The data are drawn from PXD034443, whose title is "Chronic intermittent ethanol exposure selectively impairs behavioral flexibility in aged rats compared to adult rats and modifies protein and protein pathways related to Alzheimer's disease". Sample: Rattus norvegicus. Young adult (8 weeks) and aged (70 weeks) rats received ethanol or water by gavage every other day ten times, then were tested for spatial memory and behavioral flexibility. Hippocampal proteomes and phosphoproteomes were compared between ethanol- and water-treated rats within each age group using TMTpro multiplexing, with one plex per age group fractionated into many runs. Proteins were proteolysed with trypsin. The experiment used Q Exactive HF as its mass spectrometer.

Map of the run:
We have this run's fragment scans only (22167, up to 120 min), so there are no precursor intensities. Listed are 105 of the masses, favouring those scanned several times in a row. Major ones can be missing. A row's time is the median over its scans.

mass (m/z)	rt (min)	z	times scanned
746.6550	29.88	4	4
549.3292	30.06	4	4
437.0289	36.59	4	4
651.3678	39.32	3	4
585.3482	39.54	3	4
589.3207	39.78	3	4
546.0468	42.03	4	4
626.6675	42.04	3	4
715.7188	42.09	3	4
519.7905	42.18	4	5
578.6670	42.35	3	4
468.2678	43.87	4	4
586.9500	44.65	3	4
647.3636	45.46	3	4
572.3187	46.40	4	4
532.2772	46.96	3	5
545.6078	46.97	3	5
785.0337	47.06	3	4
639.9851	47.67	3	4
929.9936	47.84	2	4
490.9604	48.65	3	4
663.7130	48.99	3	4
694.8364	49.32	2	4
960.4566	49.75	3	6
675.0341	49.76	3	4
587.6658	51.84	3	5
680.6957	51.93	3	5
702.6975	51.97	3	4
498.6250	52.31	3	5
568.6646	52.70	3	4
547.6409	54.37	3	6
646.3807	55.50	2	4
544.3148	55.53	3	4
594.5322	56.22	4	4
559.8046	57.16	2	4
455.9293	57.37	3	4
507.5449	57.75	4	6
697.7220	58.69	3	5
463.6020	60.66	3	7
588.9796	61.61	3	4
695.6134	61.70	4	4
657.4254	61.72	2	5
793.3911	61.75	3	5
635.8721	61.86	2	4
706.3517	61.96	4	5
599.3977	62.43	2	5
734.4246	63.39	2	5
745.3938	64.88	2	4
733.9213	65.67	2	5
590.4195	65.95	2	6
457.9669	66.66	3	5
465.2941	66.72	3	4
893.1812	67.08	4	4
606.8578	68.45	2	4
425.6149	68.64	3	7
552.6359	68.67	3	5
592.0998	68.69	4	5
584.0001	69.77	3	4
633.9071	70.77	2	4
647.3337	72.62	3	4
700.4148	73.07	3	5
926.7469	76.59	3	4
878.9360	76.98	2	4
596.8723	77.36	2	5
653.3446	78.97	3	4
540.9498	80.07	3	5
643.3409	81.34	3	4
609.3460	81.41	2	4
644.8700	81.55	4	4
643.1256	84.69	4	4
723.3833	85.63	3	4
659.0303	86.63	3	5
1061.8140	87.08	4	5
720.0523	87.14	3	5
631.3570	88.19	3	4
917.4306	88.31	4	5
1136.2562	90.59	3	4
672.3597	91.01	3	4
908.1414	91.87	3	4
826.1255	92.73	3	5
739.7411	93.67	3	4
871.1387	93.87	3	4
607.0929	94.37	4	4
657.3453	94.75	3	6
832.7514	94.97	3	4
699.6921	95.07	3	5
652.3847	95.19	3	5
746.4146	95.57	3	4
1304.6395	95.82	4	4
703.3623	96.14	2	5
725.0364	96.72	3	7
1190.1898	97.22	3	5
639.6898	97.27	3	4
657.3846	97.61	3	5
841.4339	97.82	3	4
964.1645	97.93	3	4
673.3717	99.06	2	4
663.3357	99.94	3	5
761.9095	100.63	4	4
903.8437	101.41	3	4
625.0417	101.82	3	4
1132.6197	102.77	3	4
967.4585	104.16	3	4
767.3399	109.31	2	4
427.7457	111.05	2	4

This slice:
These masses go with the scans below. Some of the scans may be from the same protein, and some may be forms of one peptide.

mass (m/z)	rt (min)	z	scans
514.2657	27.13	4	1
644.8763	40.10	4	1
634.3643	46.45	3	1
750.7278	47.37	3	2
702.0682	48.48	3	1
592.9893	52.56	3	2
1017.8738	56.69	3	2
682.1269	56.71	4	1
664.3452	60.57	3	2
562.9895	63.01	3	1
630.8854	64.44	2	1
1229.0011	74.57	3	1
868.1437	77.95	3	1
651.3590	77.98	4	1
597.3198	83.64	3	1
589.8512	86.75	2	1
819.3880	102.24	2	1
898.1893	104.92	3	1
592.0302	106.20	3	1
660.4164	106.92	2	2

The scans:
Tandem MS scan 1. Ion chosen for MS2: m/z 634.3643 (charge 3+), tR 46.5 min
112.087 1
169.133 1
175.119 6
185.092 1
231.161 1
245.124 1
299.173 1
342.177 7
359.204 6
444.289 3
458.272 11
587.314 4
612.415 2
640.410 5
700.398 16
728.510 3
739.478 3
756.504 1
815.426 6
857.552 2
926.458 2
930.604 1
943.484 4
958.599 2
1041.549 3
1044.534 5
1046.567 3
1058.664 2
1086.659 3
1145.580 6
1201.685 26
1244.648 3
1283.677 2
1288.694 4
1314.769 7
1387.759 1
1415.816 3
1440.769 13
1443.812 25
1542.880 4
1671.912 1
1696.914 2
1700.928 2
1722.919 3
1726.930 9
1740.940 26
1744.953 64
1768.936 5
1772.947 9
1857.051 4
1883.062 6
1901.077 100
Fragment annotation:
mz,ion
175.119,y1+
359.204,y3+
458.272,y4+
587.314,y5+
700.398,y6+
815.426,y7+
943.484,y8+
1044.534,y9+
1145.580,y10+
1244.648,y11+
1440.769,y13+
231.161,b1++
756.504,b4+
857.552,b5+
958.599,b6+
1086.659,b7+
1201.685,b8+
1314.769,b9+
1443.812,b10+
1542.880,b11+
245.124,y2-NH3+
342.177,y3-NH3+
926.458,y8-NH3+
640.410,b3-NH3+
739.478,b4-NH3+
728.510,a4+
930.604,a6+
1058.664,a7+
1415.816,a10+
1901.077,precursor+
112.087,immonium R-NH3
Peptide: (tmtpro)-RPVVTTQDLEVPSR (99%)
Protein: Microtubule-associated protein 1S (Map1s, P0C5W1)

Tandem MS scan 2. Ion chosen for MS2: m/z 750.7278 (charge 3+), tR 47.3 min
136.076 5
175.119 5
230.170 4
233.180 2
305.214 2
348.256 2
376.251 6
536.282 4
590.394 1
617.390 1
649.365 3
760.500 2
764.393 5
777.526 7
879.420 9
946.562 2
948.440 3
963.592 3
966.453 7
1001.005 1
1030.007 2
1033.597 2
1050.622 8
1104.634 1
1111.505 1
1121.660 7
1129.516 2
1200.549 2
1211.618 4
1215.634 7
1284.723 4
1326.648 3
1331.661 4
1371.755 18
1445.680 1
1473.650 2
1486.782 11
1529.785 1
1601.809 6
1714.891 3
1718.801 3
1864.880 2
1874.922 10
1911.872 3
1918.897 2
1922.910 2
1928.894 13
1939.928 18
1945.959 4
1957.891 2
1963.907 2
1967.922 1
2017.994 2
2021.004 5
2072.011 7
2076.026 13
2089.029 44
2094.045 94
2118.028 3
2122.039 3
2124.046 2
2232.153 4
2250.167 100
Fragment annotation:
mz,ion
175.119,y1+
777.526,y4+
963.592,y6+
1050.622,y7+
1121.660,y8+
1284.723,y9+
1371.755,y10+
1486.782,y11+
1601.809,y12+
1714.891,y13+
1874.922,y14+
376.251,b1+
536.282,b2+
649.365,b3+
764.393,b4+
879.420,b5+
966.453,b6+
1129.516,b7+
1200.549,b8+
1473.650,b11+
590.394,y2-NH3+
760.500,y4-NH3+
946.562,y6-NH3+
1033.597,y7-NH3+
1104.634,y8-NH3+
948.440,b6-H2O+
1111.505,b7-H2O+
348.256,a1+
2250.167,precursor+
136.076,immonium Y
305.214,tag ion
Peptide: (tmtpro)-AC(cam)LDDSYASGEGLK(tmtpro)R (99%)
Protein: IQ motif and SEC7 domain-containing protein 1 (Iqsec1, A0A0G2JUG7)

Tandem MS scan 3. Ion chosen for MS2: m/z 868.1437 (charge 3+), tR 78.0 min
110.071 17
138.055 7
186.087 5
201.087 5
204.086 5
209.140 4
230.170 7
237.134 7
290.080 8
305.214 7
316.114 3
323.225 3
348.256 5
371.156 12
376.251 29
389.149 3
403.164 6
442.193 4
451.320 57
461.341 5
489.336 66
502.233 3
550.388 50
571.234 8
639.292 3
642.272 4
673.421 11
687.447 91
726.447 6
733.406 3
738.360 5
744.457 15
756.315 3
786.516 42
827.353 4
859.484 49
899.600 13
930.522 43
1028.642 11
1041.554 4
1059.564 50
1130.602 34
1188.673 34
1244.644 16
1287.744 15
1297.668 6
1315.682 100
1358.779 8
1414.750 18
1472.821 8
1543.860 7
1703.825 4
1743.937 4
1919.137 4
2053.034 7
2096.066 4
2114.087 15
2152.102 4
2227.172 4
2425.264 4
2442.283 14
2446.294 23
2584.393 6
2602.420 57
Fragment annotation:
mz,ion
451.320,y1+
550.388,y2+
687.447,y3+
786.516,y4+
899.600,y5+
1028.642,y6+
1188.673,y7+
1287.744,y8+
1358.779,y9+
1472.821,y10+
1543.860,y11+
1743.937,y13+
2114.087,y17+
2227.172,y18+
376.251,b1+
489.336,b2+
673.421,b4+
744.457,b5+
859.484,b6+
930.522,b7+
1059.564,b8+
1130.602,b9+
1244.644,b10+
1315.682,b11+
1414.750,b12+
1703.825,b14+
2053.034,b17+
2152.102,b18+
2096.066,y17-H2O+
726.447,b5-H2O+
1041.554,b8-H2O+
1297.668,b11-H2O+
348.256,a1+
461.341,a2+
2602.420,precursor+
186.087,int AN
201.087,int AE
209.140,int VH-CO
237.134,int VH
290.080,int C(cam)E
316.114,int DAE
371.156,int PSAD
389.149,int VC(cam)E
403.164,int C(cam)EI
442.193,int PSADA
502.233,int VC(cam)EI
571.234,int PSADAE
110.071,immonium H
305.214,tag ion
Peptide: (tmtpro)-ALPSADAEANAVC(cam)EIVHVK(tmtpro) (99%)
Protein: TIAM Rac1 associated GEF 1 (Tiam1, A0ABK0LCY7)

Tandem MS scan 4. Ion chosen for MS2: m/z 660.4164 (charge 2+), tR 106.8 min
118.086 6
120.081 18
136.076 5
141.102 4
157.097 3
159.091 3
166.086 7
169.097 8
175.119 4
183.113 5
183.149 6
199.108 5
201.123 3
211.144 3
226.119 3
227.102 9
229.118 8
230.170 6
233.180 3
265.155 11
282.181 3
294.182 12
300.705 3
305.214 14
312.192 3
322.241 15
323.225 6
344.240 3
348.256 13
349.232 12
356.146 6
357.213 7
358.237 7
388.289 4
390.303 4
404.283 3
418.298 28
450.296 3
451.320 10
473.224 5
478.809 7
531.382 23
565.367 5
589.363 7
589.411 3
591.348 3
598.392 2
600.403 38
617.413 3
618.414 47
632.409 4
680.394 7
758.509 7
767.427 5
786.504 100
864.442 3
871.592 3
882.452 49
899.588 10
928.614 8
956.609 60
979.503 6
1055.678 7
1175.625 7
Fragment annotation:
mz,ion
166.086,y1+
265.155,y2+
418.298,b1+
531.382,b2+
618.414,b3+
786.504,b5+
899.588,b6+
956.609,b7+
1055.678,b8+
600.403,b3-H2O+
390.303,a1+
758.509,a5+
871.592,a6+
928.614,a7+
141.102,int PA-CO
157.097,int GV
169.097,int PA
183.113,int LS-H2O
201.123,int LS
282.181,int PAL
120.081,immonium F
305.214,tag ion
Peptide: (tmtpro)-LLSPALGVVF (99%)
Protein: Microtubule-associated protein 1S (Map1s, P0C5W1)

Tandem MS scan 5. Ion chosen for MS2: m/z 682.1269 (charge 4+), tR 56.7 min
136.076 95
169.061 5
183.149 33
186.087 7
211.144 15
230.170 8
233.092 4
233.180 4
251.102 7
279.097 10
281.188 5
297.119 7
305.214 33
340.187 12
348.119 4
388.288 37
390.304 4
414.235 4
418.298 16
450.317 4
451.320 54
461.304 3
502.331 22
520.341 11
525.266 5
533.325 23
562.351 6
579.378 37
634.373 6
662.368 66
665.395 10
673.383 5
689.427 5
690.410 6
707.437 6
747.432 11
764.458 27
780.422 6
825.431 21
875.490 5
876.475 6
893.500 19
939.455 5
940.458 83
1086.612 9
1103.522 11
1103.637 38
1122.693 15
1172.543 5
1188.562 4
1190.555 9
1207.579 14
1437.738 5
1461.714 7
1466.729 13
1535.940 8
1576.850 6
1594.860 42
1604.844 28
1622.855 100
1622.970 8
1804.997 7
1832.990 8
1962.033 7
Fragment annotation:
mz,ion
451.320,y1+
579.378,y2+
707.437,y3+
764.458,y4+
893.500,y5+
1103.637,y7+
1535.940,y8+
1622.970,y9+
418.298,b1+
533.325,b2+
662.368,b3+
825.431,b4+
940.458,b5+
1103.522,b6+
1190.555,b7+
1622.855,b8+
1832.990,b10+
1962.033,b11+
562.351,y2-NH3+
689.427,y3-H2O+
690.410,y3-NH3+
747.432,y4-NH3+
875.490,y5-H2O+
876.475,y5-NH3+
1086.612,y7-NH3+
1172.543,b7-H2O+
1604.844,b8-H2O+
390.304,a1+
634.373,a3+
1594.860,a8+
1804.997,a10+
183.149,int PI-CO
186.087,int GQ
211.144,int PI
233.092,int YS-H2O
251.102,int YS
279.097,int YD
340.187,int PIE
502.331,int SK(tmtpro)-H2O
520.341,int SK(tmtpro)
525.266,int PIEGQ
136.076,immonium Y
305.214,tag ion
Peptide: (tmtpro)-IDEYDYSK(tmtpro)PIEGQQK(tmtpro) (99%)
Protein: Succinate dehydrogenase [ubiquinone] flavoprotein subunit, mitochondrial (Sdha, Q920L2)

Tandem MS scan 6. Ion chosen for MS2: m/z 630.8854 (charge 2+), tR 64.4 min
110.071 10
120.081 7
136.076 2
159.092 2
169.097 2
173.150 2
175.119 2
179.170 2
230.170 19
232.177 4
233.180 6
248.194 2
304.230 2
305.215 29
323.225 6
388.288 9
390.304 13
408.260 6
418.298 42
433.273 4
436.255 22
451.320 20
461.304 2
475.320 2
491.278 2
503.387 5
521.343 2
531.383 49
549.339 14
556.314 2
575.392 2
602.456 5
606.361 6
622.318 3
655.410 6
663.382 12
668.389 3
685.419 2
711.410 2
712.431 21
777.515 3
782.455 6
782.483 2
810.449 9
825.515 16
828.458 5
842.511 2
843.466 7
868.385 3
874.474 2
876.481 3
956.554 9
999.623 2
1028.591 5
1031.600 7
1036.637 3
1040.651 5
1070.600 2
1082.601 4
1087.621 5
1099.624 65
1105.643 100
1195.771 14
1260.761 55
Fragment annotation:
mz,ion
451.320,y1+
655.410,y3+
712.431,y4+
825.515,y5+
436.255,b4+
549.339,b5+
606.361,b6+
810.449,b8+
408.260,a4+
521.343,a5+
782.455,a8+
1260.761,precursor+
120.081,immonium F
305.215,tag ion
Peptide: IQPPLGFGK(tmtpro) (95%)
Protein: Voltage-dependent L-type calcium channel subunit alpha-1C (Cacna1c, P22002) (or a close relative)

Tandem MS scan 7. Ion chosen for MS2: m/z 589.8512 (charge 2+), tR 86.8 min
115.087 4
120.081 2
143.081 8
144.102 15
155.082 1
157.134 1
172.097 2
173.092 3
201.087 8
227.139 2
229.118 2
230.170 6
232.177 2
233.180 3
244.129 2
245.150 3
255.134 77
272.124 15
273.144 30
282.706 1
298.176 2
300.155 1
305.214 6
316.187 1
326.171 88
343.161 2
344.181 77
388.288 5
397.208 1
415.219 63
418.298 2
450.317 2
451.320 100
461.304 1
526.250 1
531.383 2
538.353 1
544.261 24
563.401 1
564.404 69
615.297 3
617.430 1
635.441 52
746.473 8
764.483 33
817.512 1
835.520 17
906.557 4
Fragment annotation: nothing assigned
Peptide: not identified

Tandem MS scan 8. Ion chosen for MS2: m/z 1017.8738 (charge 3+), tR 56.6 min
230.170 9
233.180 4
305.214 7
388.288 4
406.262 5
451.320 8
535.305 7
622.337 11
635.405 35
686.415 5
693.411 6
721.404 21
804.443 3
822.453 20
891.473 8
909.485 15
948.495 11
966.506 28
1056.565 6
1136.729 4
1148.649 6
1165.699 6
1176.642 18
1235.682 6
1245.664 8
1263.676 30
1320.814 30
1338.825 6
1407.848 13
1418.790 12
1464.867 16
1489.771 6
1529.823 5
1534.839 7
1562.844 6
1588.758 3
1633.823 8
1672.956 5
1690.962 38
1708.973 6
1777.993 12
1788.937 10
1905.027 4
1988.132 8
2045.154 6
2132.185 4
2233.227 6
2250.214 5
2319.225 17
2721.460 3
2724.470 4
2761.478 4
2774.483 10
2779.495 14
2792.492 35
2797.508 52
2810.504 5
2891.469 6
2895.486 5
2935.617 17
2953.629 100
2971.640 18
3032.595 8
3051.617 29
Fragment annotation:
mz,ion
451.320,y1+
635.405,y3+
1418.790,y7+
1562.844,y9+
1788.937,y11+
406.262,b1+
535.305,b2+
622.337,b3+
721.404,b4+
822.453,b5+
909.485,b6+
966.506,b7+
1176.642,b9+
1263.676,b10+
1489.771,b12+
1633.823,b14+
2250.214,b17+
1136.729,y5-H3PO4+
1320.814,y7-H3PO4+
1407.848,y8-H3PO4+
1464.867,y9-H3PO4+
1690.962,y11-H3PO4+
1777.993,y12-H3PO4+
1988.132,y14-H3PO4+
2045.154,y15-H3PO4+
2132.185,y16-H3PO4+
804.443,b5-H2O+
891.473,b6-H2O+
948.495,b7-H2O+
1245.664,b10-H2O+
2319.225,b18-H3PO4+
693.411,a4+
1148.649,a9+
1235.682,a10+
3051.617,precursor+
305.214,tag ion
Peptide: (tmtpro)-TESVTSGPLSPEGSPSK(tmtpro)S(ph)PSK(tmtpro) (98%)
Protein: Beta-adducin (Add2, Q05764)

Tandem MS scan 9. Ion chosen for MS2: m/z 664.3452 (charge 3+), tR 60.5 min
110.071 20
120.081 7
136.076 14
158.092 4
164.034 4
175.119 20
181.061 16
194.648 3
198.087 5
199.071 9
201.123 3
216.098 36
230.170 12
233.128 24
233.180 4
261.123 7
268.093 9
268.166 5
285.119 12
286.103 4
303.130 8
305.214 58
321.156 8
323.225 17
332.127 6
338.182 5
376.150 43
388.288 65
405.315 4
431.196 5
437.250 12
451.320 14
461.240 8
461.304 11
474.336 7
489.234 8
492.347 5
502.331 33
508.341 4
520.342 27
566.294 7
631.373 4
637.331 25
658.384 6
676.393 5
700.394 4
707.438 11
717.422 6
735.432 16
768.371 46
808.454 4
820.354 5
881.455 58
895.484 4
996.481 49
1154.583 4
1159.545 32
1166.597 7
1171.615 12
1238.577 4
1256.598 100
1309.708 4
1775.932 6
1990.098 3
Fragment annotation:
mz,ion
175.119,y1+
338.182,y2+
437.250,y3+
566.294,y4+
637.331,y5+
768.371,y6+
881.455,y7+
996.481,y8+
1159.545,y9+
1256.598,y10+
1775.932,y12+
216.098,b2+
303.130,b3+
735.432,b4+
158.092,y1-NH3+
321.156,y2-NH3+
1238.577,y10-H2O+
198.087,b2-H2O+
199.071,b2-NH3+
285.119,b3-H2O+
286.103,b3-NH3+
717.422,b4-H2O+
707.438,a4+
233.128,int PY-CO
261.123,int PY
332.127,int MAE
376.150,int PYD
431.196,int DIMA
489.234,int PYDI
492.347,int SK(tmtpro)-CO
502.331,int SK(tmtpro)-H2O
520.342,int SK(tmtpro)
808.454,int K(tmtpro)PYD
136.076,immonium Y
305.214,tag ion
Peptide: SQSK(tmtpro)PYDIMAEVYR (99%)
Protein: 5'-AMP-activated protein kinase catalytic subunit alpha-2 (Prkaa2, Q09137)

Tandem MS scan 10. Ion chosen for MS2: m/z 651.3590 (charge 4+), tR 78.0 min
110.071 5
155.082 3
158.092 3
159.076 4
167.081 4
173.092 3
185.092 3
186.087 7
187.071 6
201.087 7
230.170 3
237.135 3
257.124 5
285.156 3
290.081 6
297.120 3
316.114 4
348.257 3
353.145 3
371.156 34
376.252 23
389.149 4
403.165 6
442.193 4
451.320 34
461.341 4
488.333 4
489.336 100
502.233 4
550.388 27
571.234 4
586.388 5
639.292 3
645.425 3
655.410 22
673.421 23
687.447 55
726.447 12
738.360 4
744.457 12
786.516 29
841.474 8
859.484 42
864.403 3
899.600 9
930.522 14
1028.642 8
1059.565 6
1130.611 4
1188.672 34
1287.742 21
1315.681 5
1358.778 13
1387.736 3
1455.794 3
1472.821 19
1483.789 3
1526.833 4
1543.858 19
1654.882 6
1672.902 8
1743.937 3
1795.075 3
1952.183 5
Same neutral mass as scan 3, at another charge and at about the same time. The peaks in common include that scan's y5+, y6+, y7+, y8+, y9+, y10+, y11+ and y13+.
Fragment annotation:
mz,ion
451.320,y1+
550.388,y2+
687.447,y3+
786.516,y4+
899.600,y5+
1028.642,y6+
1188.672,y7+
1287.742,y8+
1358.778,y9+
1472.821,y10+
1543.858,y11+
1672.902,y12+
1743.937,y13+
376.252,b1+
489.336,b2+
586.388,b3+
673.421,b4+
744.457,b5+
859.484,b6+
930.522,b7+
1059.565,b8+
1130.611,b9+
1315.681,b11+
1455.794,y10-NH3+
1526.833,y11-NH3+
1654.882,y12-H2O+
655.410,b4-H2O+
726.447,b5-H2O+
841.474,b6-H2O+
348.257,a1+
461.341,a2+
645.425,a4+
158.092,int AN-CO
159.076,int SA
167.081,int PS-H2O
173.092,int AE-CO
185.092,int PS
186.087,int AN
187.071,int AD
201.087,int AE
237.135,int VH
257.124,int ANA
285.156,int NAV
290.081,int C(cam)E
316.114,int DAE
371.156,int PSAD
389.149,int VC(cam)E
403.165,int C(cam)EI
442.193,int PSADA
502.233,int VC(cam)EI
571.234,int PSADAE
110.071,immonium H
Peptide: (tmtpro)-ALPSADAEANAVC(cam)EIVHVK(tmtpro) (99%)
Protein: TIAM Rac1 associated GEF 1 (Tiam1, A0ABK0LCY7)

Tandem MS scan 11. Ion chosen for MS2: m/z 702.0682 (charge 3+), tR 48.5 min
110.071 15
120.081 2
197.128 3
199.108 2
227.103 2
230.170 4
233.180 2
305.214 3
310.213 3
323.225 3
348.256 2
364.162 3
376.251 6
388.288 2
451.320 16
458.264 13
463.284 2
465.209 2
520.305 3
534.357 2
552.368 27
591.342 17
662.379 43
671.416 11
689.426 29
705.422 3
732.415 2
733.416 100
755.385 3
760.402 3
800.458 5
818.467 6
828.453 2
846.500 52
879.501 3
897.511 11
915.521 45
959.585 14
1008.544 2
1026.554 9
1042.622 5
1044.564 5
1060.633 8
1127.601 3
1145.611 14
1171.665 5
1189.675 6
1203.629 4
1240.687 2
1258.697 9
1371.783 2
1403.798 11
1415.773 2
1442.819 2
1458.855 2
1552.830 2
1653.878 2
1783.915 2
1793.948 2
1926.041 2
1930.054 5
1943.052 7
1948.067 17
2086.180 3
Fragment annotation:
mz,ion
451.320,y1+
552.368,y2+
689.426,y3+
818.467,y4+
915.521,y5+
458.264,y5++
1044.564,y6+
1145.611,y7+
1258.697,y8+
1371.783,y9+
1442.819,y10+
376.251,b1+
463.284,b2+
520.305,b3+
591.342,b4+
662.379,b5+
733.416,b6+
846.500,b7+
959.585,b8+
1060.633,b9+
1189.675,b10+
1415.773,b12+
1552.830,b13+
1653.878,b14+
534.357,y2-H2O+
671.416,y3-H2O+
800.458,y4-H2O+
897.511,y5-H2O+
1026.554,y6-H2O+
1127.601,y7-H2O+
1240.687,y8-H2O+
1042.622,b9-H2O+
1171.665,b10-H2O+
348.256,a1+
705.422,a6+
199.108,int EP-CO
227.103,int EP
364.162,int PEH
465.209,int PEHT
110.071,immonium H
305.214,tag ion
Peptide: (tmtpro)-ASGAAAIITEPEHTK(tmtpro) (99%)
Protein: Protein RCC2 (Rcc2, F1LVV4)

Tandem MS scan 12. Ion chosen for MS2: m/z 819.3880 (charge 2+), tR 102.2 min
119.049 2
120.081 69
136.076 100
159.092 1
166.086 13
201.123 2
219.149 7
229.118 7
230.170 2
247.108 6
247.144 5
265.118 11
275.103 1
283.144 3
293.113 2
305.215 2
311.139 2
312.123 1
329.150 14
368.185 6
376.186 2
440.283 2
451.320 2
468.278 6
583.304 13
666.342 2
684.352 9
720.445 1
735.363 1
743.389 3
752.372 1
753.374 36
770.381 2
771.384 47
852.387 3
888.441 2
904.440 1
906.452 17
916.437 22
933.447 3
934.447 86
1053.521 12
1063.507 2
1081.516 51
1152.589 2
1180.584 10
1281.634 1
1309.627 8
Fragment annotation:
mz,ion
166.086,y1+
329.150,y2+
468.278,b1+
583.304,b2+
684.352,b3+
771.384,b4+
934.447,b5+
1081.516,b6+
1180.584,b7+
1309.627,b8+
311.139,y2-H2O+
666.342,b3-H2O+
753.374,b4-H2O+
916.437,b5-H2O+
1063.507,b6-H2O+
440.283,a1+
743.389,a4+
906.452,a5+
1053.521,a6+
1152.589,a7+
1281.634,a8+
201.123,int VE-CO
219.149,int FV-CO
229.118,int VE
247.144,int FV
265.118,int EY-CO
275.103,int EY-H2O
293.113,int EY
376.186,int FVE
120.081,immonium F
136.076,immonium Y
305.215,tag ion
Peptide: (tmtpro)-YDTSYFVEYF (99%)
Protein: Succinate dehydrogenase [ubiquinone] flavoprotein subunit, mitochondrial (Sdha, Q920L2)

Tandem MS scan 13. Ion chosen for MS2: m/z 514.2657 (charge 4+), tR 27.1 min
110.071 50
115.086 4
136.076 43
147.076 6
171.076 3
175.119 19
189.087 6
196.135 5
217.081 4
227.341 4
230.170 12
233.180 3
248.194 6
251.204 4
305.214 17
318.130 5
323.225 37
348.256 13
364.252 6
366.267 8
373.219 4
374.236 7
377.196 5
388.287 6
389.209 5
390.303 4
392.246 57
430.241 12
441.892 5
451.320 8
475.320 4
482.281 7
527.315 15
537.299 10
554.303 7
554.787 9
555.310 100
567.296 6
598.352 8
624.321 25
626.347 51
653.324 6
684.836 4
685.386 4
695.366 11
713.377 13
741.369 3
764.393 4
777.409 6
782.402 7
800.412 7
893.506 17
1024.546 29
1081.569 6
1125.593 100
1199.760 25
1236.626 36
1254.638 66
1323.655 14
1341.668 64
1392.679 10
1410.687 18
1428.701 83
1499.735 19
Fragment annotation:
mz,ion
175.119,y1+
373.219,y3+
430.241,y4+
567.296,y5+
624.321,y6+
893.506,y8+
1024.546,y9+
1125.593,y10+
1254.638,y11+
1341.668,y12+
1428.701,y13+
1499.735,y14+
392.246,b1+
555.310,b2+
626.347,b3+
713.377,b4+
800.412,b5+
777.409,y7-NH3+
389.209,y7-NH3++
554.787,y10-NH3++
1236.626,y11-H2O+
1323.655,y12-H2O+
1410.687,y13-H2O+
741.369,y14-H2O++
537.299,b2-H2O+
695.366,b4-H2O+
782.402,b5-H2O+
364.252,a1+
527.315,a2+
598.352,a3+
685.386,a4+
189.087,int SE-CO
217.081,int SE
318.130,int SET
110.071,immonium H
136.076,immonium Y
305.214,tag ion
Peptide: (tmtpro)-SYASSETMVR(me)GHGPTR (90%)
Protein: Glial fibrillary acidic protein (Gfap, P47819)

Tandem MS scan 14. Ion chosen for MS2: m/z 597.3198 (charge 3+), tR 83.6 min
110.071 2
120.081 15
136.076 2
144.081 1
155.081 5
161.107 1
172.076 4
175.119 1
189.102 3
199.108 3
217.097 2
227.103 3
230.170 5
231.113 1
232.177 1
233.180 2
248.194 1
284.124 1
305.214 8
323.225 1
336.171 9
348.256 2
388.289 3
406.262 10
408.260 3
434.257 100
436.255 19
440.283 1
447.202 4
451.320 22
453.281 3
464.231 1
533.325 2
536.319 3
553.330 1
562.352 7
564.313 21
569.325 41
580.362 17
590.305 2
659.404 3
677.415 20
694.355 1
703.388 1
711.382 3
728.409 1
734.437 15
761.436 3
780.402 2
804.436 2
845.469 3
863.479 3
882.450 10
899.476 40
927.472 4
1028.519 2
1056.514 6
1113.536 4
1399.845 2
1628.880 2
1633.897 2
Fragment annotation:
mz,ion
451.320,y1+
580.362,y2+
677.415,y3+
734.437,y4+
863.479,y5+
436.255,b1+
564.313,b2+
711.382,b3+
780.402,b4+
927.472,b5+
1056.514,b6+
1113.536,b7+
562.352,y2-H2O+
659.404,y3-H2O+
845.469,y5-H2O+
694.355,b3-NH3+
408.260,a1+
536.319,a2+
899.476,a5+
1028.519,a6+
284.124,int EGP
120.081,immonium F
305.214,tag ion
Peptide: (tmtpro)-MQFS(-h2o)FEGPEK(tmtpro) (90%)
Protein: IQ motif and SEC7 domain-containing protein 1 (Iqsec1, A0A0G2JUG7)

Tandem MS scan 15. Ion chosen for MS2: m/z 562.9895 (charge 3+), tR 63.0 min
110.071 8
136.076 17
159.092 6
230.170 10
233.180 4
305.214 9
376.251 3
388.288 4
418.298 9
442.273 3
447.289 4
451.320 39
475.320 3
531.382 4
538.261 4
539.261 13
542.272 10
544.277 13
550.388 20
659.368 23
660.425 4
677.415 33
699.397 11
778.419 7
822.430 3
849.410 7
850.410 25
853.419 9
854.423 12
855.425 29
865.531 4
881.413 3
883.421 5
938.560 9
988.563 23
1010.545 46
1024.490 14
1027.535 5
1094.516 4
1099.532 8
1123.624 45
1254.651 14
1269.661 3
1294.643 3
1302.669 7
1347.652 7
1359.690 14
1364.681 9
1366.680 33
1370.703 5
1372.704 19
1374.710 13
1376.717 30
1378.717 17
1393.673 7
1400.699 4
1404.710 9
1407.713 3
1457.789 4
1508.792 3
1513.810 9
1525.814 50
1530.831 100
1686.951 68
Fragment annotation:
mz,ion
451.320,y1+
550.388,y2+
865.531,y5+
376.251,b1+
447.289,b2+
659.368,b4+
822.430,b5+
1024.490,b7+
1686.951,precursor+
136.076,immonium Y
305.214,tag ion
Peptide: (tmtpro)-AADPYSDLVK(tmtpro) (90%)
Protein: Metal transporter (Cnnm1, A0A8I6G7K3)

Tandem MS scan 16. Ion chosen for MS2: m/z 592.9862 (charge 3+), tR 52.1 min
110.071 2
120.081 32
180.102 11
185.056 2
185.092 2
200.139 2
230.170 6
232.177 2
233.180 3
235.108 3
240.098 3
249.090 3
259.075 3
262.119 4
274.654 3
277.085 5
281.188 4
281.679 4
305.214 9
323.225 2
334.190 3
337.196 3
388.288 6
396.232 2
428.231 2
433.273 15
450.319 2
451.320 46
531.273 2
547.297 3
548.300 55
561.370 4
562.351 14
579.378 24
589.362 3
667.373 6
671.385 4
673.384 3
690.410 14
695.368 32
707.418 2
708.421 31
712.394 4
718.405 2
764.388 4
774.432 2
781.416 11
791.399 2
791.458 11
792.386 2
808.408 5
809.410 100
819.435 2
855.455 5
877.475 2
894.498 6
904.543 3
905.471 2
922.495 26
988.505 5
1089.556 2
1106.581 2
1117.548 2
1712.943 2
Fragment annotation:
mz,ion
451.320,y1+
579.378,y2+
708.421,y3+
855.455,y4+
428.231,y4++
433.273,b1+
548.300,b2+
695.368,b3+
809.410,b4+
922.495,b5+
561.370,y2-H2O+
562.351,y2-NH3+
281.679,y2-NH3++
690.410,y3-H2O+
791.458,y4-CH4SO+
396.232,y4-CH4SO++
904.543,y5-CH4SO+
531.273,b2-NH3+
791.399,b4-H2O+
792.386,b4-NH3+
905.471,b5-NH3+
667.373,a3+
781.416,a4+
894.498,a5+
249.090,int M(ox)E-CO
259.075,int M(ox)E-H2O
262.119,int FN
277.085,int M(ox)E
120.081,immonium F
305.214,tag ion
Peptide: (tmtpro)-QDFNLM(ox)EQK(tmtpro) (99%)
Protein: Beta-adducin (Add2, Q05764)

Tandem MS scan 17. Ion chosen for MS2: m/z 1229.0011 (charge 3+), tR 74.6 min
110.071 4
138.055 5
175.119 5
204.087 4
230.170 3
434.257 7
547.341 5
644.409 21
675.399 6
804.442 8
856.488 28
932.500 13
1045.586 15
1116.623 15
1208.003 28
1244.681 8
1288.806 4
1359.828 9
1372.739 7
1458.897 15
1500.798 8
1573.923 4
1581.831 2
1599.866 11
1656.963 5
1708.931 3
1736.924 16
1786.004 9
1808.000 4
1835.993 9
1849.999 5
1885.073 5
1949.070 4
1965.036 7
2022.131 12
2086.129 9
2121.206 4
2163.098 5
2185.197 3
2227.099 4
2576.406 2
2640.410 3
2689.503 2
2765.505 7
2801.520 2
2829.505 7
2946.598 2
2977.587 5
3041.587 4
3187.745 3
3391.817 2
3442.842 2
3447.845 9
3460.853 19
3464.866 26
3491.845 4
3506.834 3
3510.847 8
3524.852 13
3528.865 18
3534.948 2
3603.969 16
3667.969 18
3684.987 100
Fragment annotation:
mz,ion
175.119,y1+
644.409,y6+
856.488,y8+
1359.828,y10+
1458.897,y11+
1573.923,y12+
1849.999,y14+
1949.070,y15+
2086.129,y16+
2185.197,y17+
2640.410,y21+
434.257,b1+
547.341,b2+
675.399,b3+
804.442,b4+
932.500,b5+
1045.586,b6+
1116.623,b7+
1244.681,b8+
1372.739,b9+
1500.798,b10+
1599.866,b11+
1736.924,b12+
1835.993,b13+
1965.036,b14+
2227.099,b16+
2829.505,b19+
3041.587,b21+
3510.847,b26+
1656.963,y13-CH4SO+
1786.004,y14-CH4SO+
1885.073,y15-CH4SO+
2022.131,y16-CH4SO+
2121.206,y17-CH4SO+
2576.406,y21-CH4SO+
2689.503,y22-CH4SO+
2946.598,y24-CH4SO+
3187.745,y26-CH4SO+
2163.098,b16-CH4SO+
2765.505,b19-CH4SO+
2977.587,b21-CH4SO+
1708.931,a12+
1808.000,a13+
2801.520,a19+
3684.987,precursor+
110.071,immonium H
Peptide: (tmtpro)-ELQEQLAQQQVHVEM(ox)DVAK(tmtpro)PDLTAALR (99%)
Protein: Glial fibrillary acidic protein (Gfap, P47819)

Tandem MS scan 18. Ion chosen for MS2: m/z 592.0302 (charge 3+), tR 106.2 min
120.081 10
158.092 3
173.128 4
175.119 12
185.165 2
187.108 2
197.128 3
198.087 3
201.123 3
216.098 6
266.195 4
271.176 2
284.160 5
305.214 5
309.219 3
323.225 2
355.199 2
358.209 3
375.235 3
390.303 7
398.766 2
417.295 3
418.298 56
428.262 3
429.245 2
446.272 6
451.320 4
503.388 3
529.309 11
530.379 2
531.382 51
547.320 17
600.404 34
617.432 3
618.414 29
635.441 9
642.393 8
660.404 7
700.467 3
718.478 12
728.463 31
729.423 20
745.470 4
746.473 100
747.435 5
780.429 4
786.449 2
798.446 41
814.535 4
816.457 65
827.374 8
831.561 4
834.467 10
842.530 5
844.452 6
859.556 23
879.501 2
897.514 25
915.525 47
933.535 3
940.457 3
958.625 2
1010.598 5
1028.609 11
Fragment annotation:
mz,ion
175.119,y1+
375.235,y3+
446.272,y4+
547.320,y5+
660.404,y6+
747.435,y7+
816.457,y8+
915.525,y9+
1028.609,y10+
418.298,b1+
531.382,b2+
618.414,b3+
746.473,b4+
859.556,b5+
958.625,b6+
158.092,y1-NH3+
271.176,y2-NH3+
358.209,y3-NH3+
428.262,y4-H2O+
429.245,y4-NH3+
529.309,y5-H2O+
642.393,y6-H2O+
729.423,y7-H2O+
798.446,y8-H2O+
897.514,y9-H2O+
1010.598,y10-H2O+
600.404,b3-H2O+
728.463,b4-H2O+
842.530,b5-NH3+
390.303,a1+
503.388,a2+
718.478,a4+
831.561,a5+
173.128,int IS-CO
198.087,int SQ-H2O
201.123,int IS
216.098,int SQ
305.214,tag ion
Peptide: (tmtpro)-LISQIVS(-h2o)SITASLR (45%); alternatively (tmtpro)-LISQIVSS(-h2o)ITASLR (40%)
Positional isomers that this scan does not fully resolve.
Protein: Tubulin alpha-1B chain (Tuba1b, Q6P9V9) (or a close relative)

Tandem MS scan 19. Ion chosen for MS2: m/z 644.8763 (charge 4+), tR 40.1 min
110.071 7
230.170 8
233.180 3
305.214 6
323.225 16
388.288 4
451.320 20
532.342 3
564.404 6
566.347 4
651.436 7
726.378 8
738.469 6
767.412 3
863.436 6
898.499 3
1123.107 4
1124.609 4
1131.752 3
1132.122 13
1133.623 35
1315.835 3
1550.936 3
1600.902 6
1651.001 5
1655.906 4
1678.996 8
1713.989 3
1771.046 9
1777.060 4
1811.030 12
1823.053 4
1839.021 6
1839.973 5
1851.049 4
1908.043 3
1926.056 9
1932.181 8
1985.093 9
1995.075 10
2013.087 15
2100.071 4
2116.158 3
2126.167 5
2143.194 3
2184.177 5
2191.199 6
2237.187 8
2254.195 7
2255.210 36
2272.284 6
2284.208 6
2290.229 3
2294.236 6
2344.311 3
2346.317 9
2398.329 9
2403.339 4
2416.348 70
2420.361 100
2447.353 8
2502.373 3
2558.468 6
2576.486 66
Fragment annotation:
mz,ion
451.320,y1+
564.404,y2+
651.436,y3+
738.469,y4+
898.499,y5+
1839.973,y14+
1550.936,b9+
1678.996,b10+
1839.021,b11+
1926.056,b12+
2013.087,b13+
2126.167,b14+
1131.752,b5-NH3+
1315.835,b7-NH3+
1908.043,b12-H2O+
1995.075,b13-H2O+
1651.001,a10+
1811.030,a11+
1985.093,a13+
2576.486,precursor+
305.214,tag ion
Peptide: (tmtpro)-K(tmtpro)GVVRPSMSQC(cam)SSLK(tmtpro) (99%)
Protein: IQ motif and SEC7 domain-containing protein 1 (Iqsec1, A0A0G2JUG7)

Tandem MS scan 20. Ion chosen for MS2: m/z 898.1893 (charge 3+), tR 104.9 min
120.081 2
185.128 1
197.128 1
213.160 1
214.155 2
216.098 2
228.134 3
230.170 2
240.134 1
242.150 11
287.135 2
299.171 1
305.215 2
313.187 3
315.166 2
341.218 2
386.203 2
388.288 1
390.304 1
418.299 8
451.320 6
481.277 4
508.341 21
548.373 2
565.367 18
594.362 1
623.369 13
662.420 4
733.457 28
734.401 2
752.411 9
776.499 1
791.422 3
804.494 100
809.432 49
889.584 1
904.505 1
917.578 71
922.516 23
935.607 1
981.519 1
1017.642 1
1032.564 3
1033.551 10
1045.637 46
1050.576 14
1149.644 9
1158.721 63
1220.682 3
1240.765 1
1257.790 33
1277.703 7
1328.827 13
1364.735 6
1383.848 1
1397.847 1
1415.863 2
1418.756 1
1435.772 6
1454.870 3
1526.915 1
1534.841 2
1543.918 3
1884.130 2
Fragment annotation:
mz,ion
451.320,y1+
508.341,y2+
623.369,y3+
752.411,y4+
809.432,y5+
922.516,y6+
1050.576,y7+
1149.644,y8+
1220.682,y9+
1277.703,y10+
1364.735,y11+
1435.772,y12+
1534.841,y13+
418.299,b1+
565.367,b2+
662.420,b3+
733.457,b4+
804.494,b5+
917.578,b6+
1045.637,b7+
1158.721,b8+
1257.790,b9+
1328.827,b10+
1415.863,b11+
1543.918,b13+
1884.130,b16+
734.401,y4-H2O+
791.422,y5-H2O+
904.505,y6-H2O+
1032.564,y7-H2O+
1033.551,y7-NH3+
1418.756,y12-NH3+
1240.765,b9-NH3+
1397.847,b11-H2O+
1454.870,b12-H2O+
390.304,a1+
776.499,a5+
889.584,a6+
1017.642,a7+
185.128,int AL
213.160,int LV
214.155,int LQ-CO
216.098,int ASG
228.134,int VQ
240.134,int PAA
242.150,int LQ
287.135,int ASGA
299.171,int AVQ
313.187,int ALQ
315.166,int VASG
341.218,int QLV
481.277,int PAALQ
594.362,int PAALQL
120.081,immonium F
305.215,tag ion
Peptide: (tmtpro)-IFPAALQLVASGAVQLGEDGK(tmtpro) (99%)
Protein: Trifunctional purine biosynthetic protein adenosine-3 (Gart, A6JLG8)

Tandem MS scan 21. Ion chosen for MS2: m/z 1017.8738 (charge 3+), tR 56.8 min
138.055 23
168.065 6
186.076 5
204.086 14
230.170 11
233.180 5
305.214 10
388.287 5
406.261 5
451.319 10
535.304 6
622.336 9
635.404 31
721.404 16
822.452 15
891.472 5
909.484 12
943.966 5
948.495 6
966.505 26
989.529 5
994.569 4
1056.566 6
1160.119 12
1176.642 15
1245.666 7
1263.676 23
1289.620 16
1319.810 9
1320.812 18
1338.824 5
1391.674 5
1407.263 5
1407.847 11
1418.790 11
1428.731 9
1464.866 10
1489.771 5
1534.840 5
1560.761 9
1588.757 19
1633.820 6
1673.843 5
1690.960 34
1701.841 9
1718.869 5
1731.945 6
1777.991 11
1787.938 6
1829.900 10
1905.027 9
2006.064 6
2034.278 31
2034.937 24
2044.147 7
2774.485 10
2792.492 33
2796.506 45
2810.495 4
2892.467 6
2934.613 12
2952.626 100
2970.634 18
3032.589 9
The same precursor as scan 8 and at about the same time. Recurring here: scan 8's b7+, b9+, b10+, b12+, b14+, y1+, y3+ and y7+.
Fragment annotation:
mz,ion
451.319,y1+
635.404,y3+
1418.790,y7+
406.261,b1+
535.304,b2+
622.336,b3+
721.404,b4+
822.452,b5+
909.484,b6+
966.505,b7+
1176.642,b9+
1263.676,b10+
1489.771,b12+
1633.820,b14+
1320.812,y7-H3PO4+
1407.847,y8-H3PO4+
1464.866,y9-H3PO4+
1690.960,y11-H3PO4+
1777.991,y12-H3PO4+
994.569,y14-H3PO4++
891.472,b6-H2O+
948.495,b7-H2O+
1245.666,b10-H2O+
1160.119,b18-H3PO4++
305.214,tag ion
Peptide: (tmtpro)-TESVTSGPLSPEGSPSK(tmtpro)S(ph)PSK(tmtpro) (80%); alternatively (tmtpro)-TESVTSGPLSPEGSPS(ph)K(tmtpro)SPSK(tmtpro) (15%)
Positional isomers that this scan does not fully resolve.
Protein: Beta-adducin (Add2, Q05764)

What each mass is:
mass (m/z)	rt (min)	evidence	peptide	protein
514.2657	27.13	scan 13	(tmtpro)-SYASSETMVR(me)GHGPTR	Gfap
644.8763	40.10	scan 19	(tmtpro)-K(tmtpro)GVVRPSMSQC(cam)SSLK(tmtpro)	Iqsec1
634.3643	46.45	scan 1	(tmtpro)-RPVVTTQDLEVPSR	Map1s
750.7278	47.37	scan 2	(tmtpro)-AC(cam)LDDSYASGEGLK(tmtpro)R	Iqsec1
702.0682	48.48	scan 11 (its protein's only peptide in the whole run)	(tmtpro)-ASGAAAIITEPEHTK(tmtpro)	Rcc2 (rests on one peptide)
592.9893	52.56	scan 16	(tmtpro)-QDFNLM(ox)EQK(tmtpro)	Add2
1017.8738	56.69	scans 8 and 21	(tmtpro)-TESVTSGPLSPEGSPSK(tmtpro)S(ph)PSK(tmtpro)	Add2
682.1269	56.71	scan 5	(tmtpro)-IDEYDYSK(tmtpro)PIEGQQK(tmtpro)	Sdha
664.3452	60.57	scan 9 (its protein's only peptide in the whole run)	SQSK(tmtpro)PYDIMAEVYR	Prkaa2 (rests on one peptide)
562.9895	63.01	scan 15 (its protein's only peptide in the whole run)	(tmtpro)-AADPYSDLVK(tmtpro)	Cnnm1 (rests on one peptide)
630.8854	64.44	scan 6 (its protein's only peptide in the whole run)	IQPPLGFGK(tmtpro)	Cacna1c (or a close relative) (rests on one peptide)
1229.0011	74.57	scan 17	(tmtpro)-ELQEQLAQQQVHVEM(ox)DVAK(tmtpro)PDLTAALR	Gfap
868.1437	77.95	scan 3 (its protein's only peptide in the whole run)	(tmtpro)-ALPSADAEANAVC(cam)EIVHVK(tmtpro)	Tiam1 (rests on one peptide)
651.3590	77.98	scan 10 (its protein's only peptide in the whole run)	(tmtpro)-ALPSADAEANAVC(cam)EIVHVK(tmtpro)	Tiam1 (rests on one peptide)
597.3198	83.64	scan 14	(tmtpro)-MQFS(-h2o)FEGPEK(tmtpro)	Iqsec1
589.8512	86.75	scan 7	not assigned	-
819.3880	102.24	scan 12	(tmtpro)-YDTSYFVEYF	Sdha
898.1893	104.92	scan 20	(tmtpro)-IFPAALQLVASGAVQLGEDGK(tmtpro)	Gart
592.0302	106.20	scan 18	(tmtpro)-LISQIVS(-h2o)SITASLR (site uncertain)	Tuba1b (or a close relative)
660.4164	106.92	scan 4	(tmtpro)-LLSPALGVVF	Map1s

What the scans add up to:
- Scans 1 and 4: 2 peptides of Microtubule-associated protein 1S (Map1s, P0C5W1). These scans cover residues 322-331 and 446-459 of its 972 residues.
- Scans 2, 14 and 19: 3 peptides of IQ motif and SEC7 domain-containing protein 1 (Iqsec1, A0A0G2JUG7). These scans cover residues 177-186, 879-893 and 904-918 of its 962 residues.
- Scans 5 and 12: 2 peptides of Succinate dehydrogenase [ubiquinone] flavoprotein subunit, mitochondrial (Sdha, Q920L2). These scans cover residues 203-212 and 593-607 of its 656 residues.
- Scans 8, 16 and 21: 2 peptides of Beta-adducin (Add2, Q05764). These scans cover residues 43-51 and 683-703 of its 725 residues.
- Scans 13 and 17: 2 peptides of Glial fibrillary acidic protein (Gfap, P47819). These scans cover residues 12-27 and 208-234 of its 430 residues.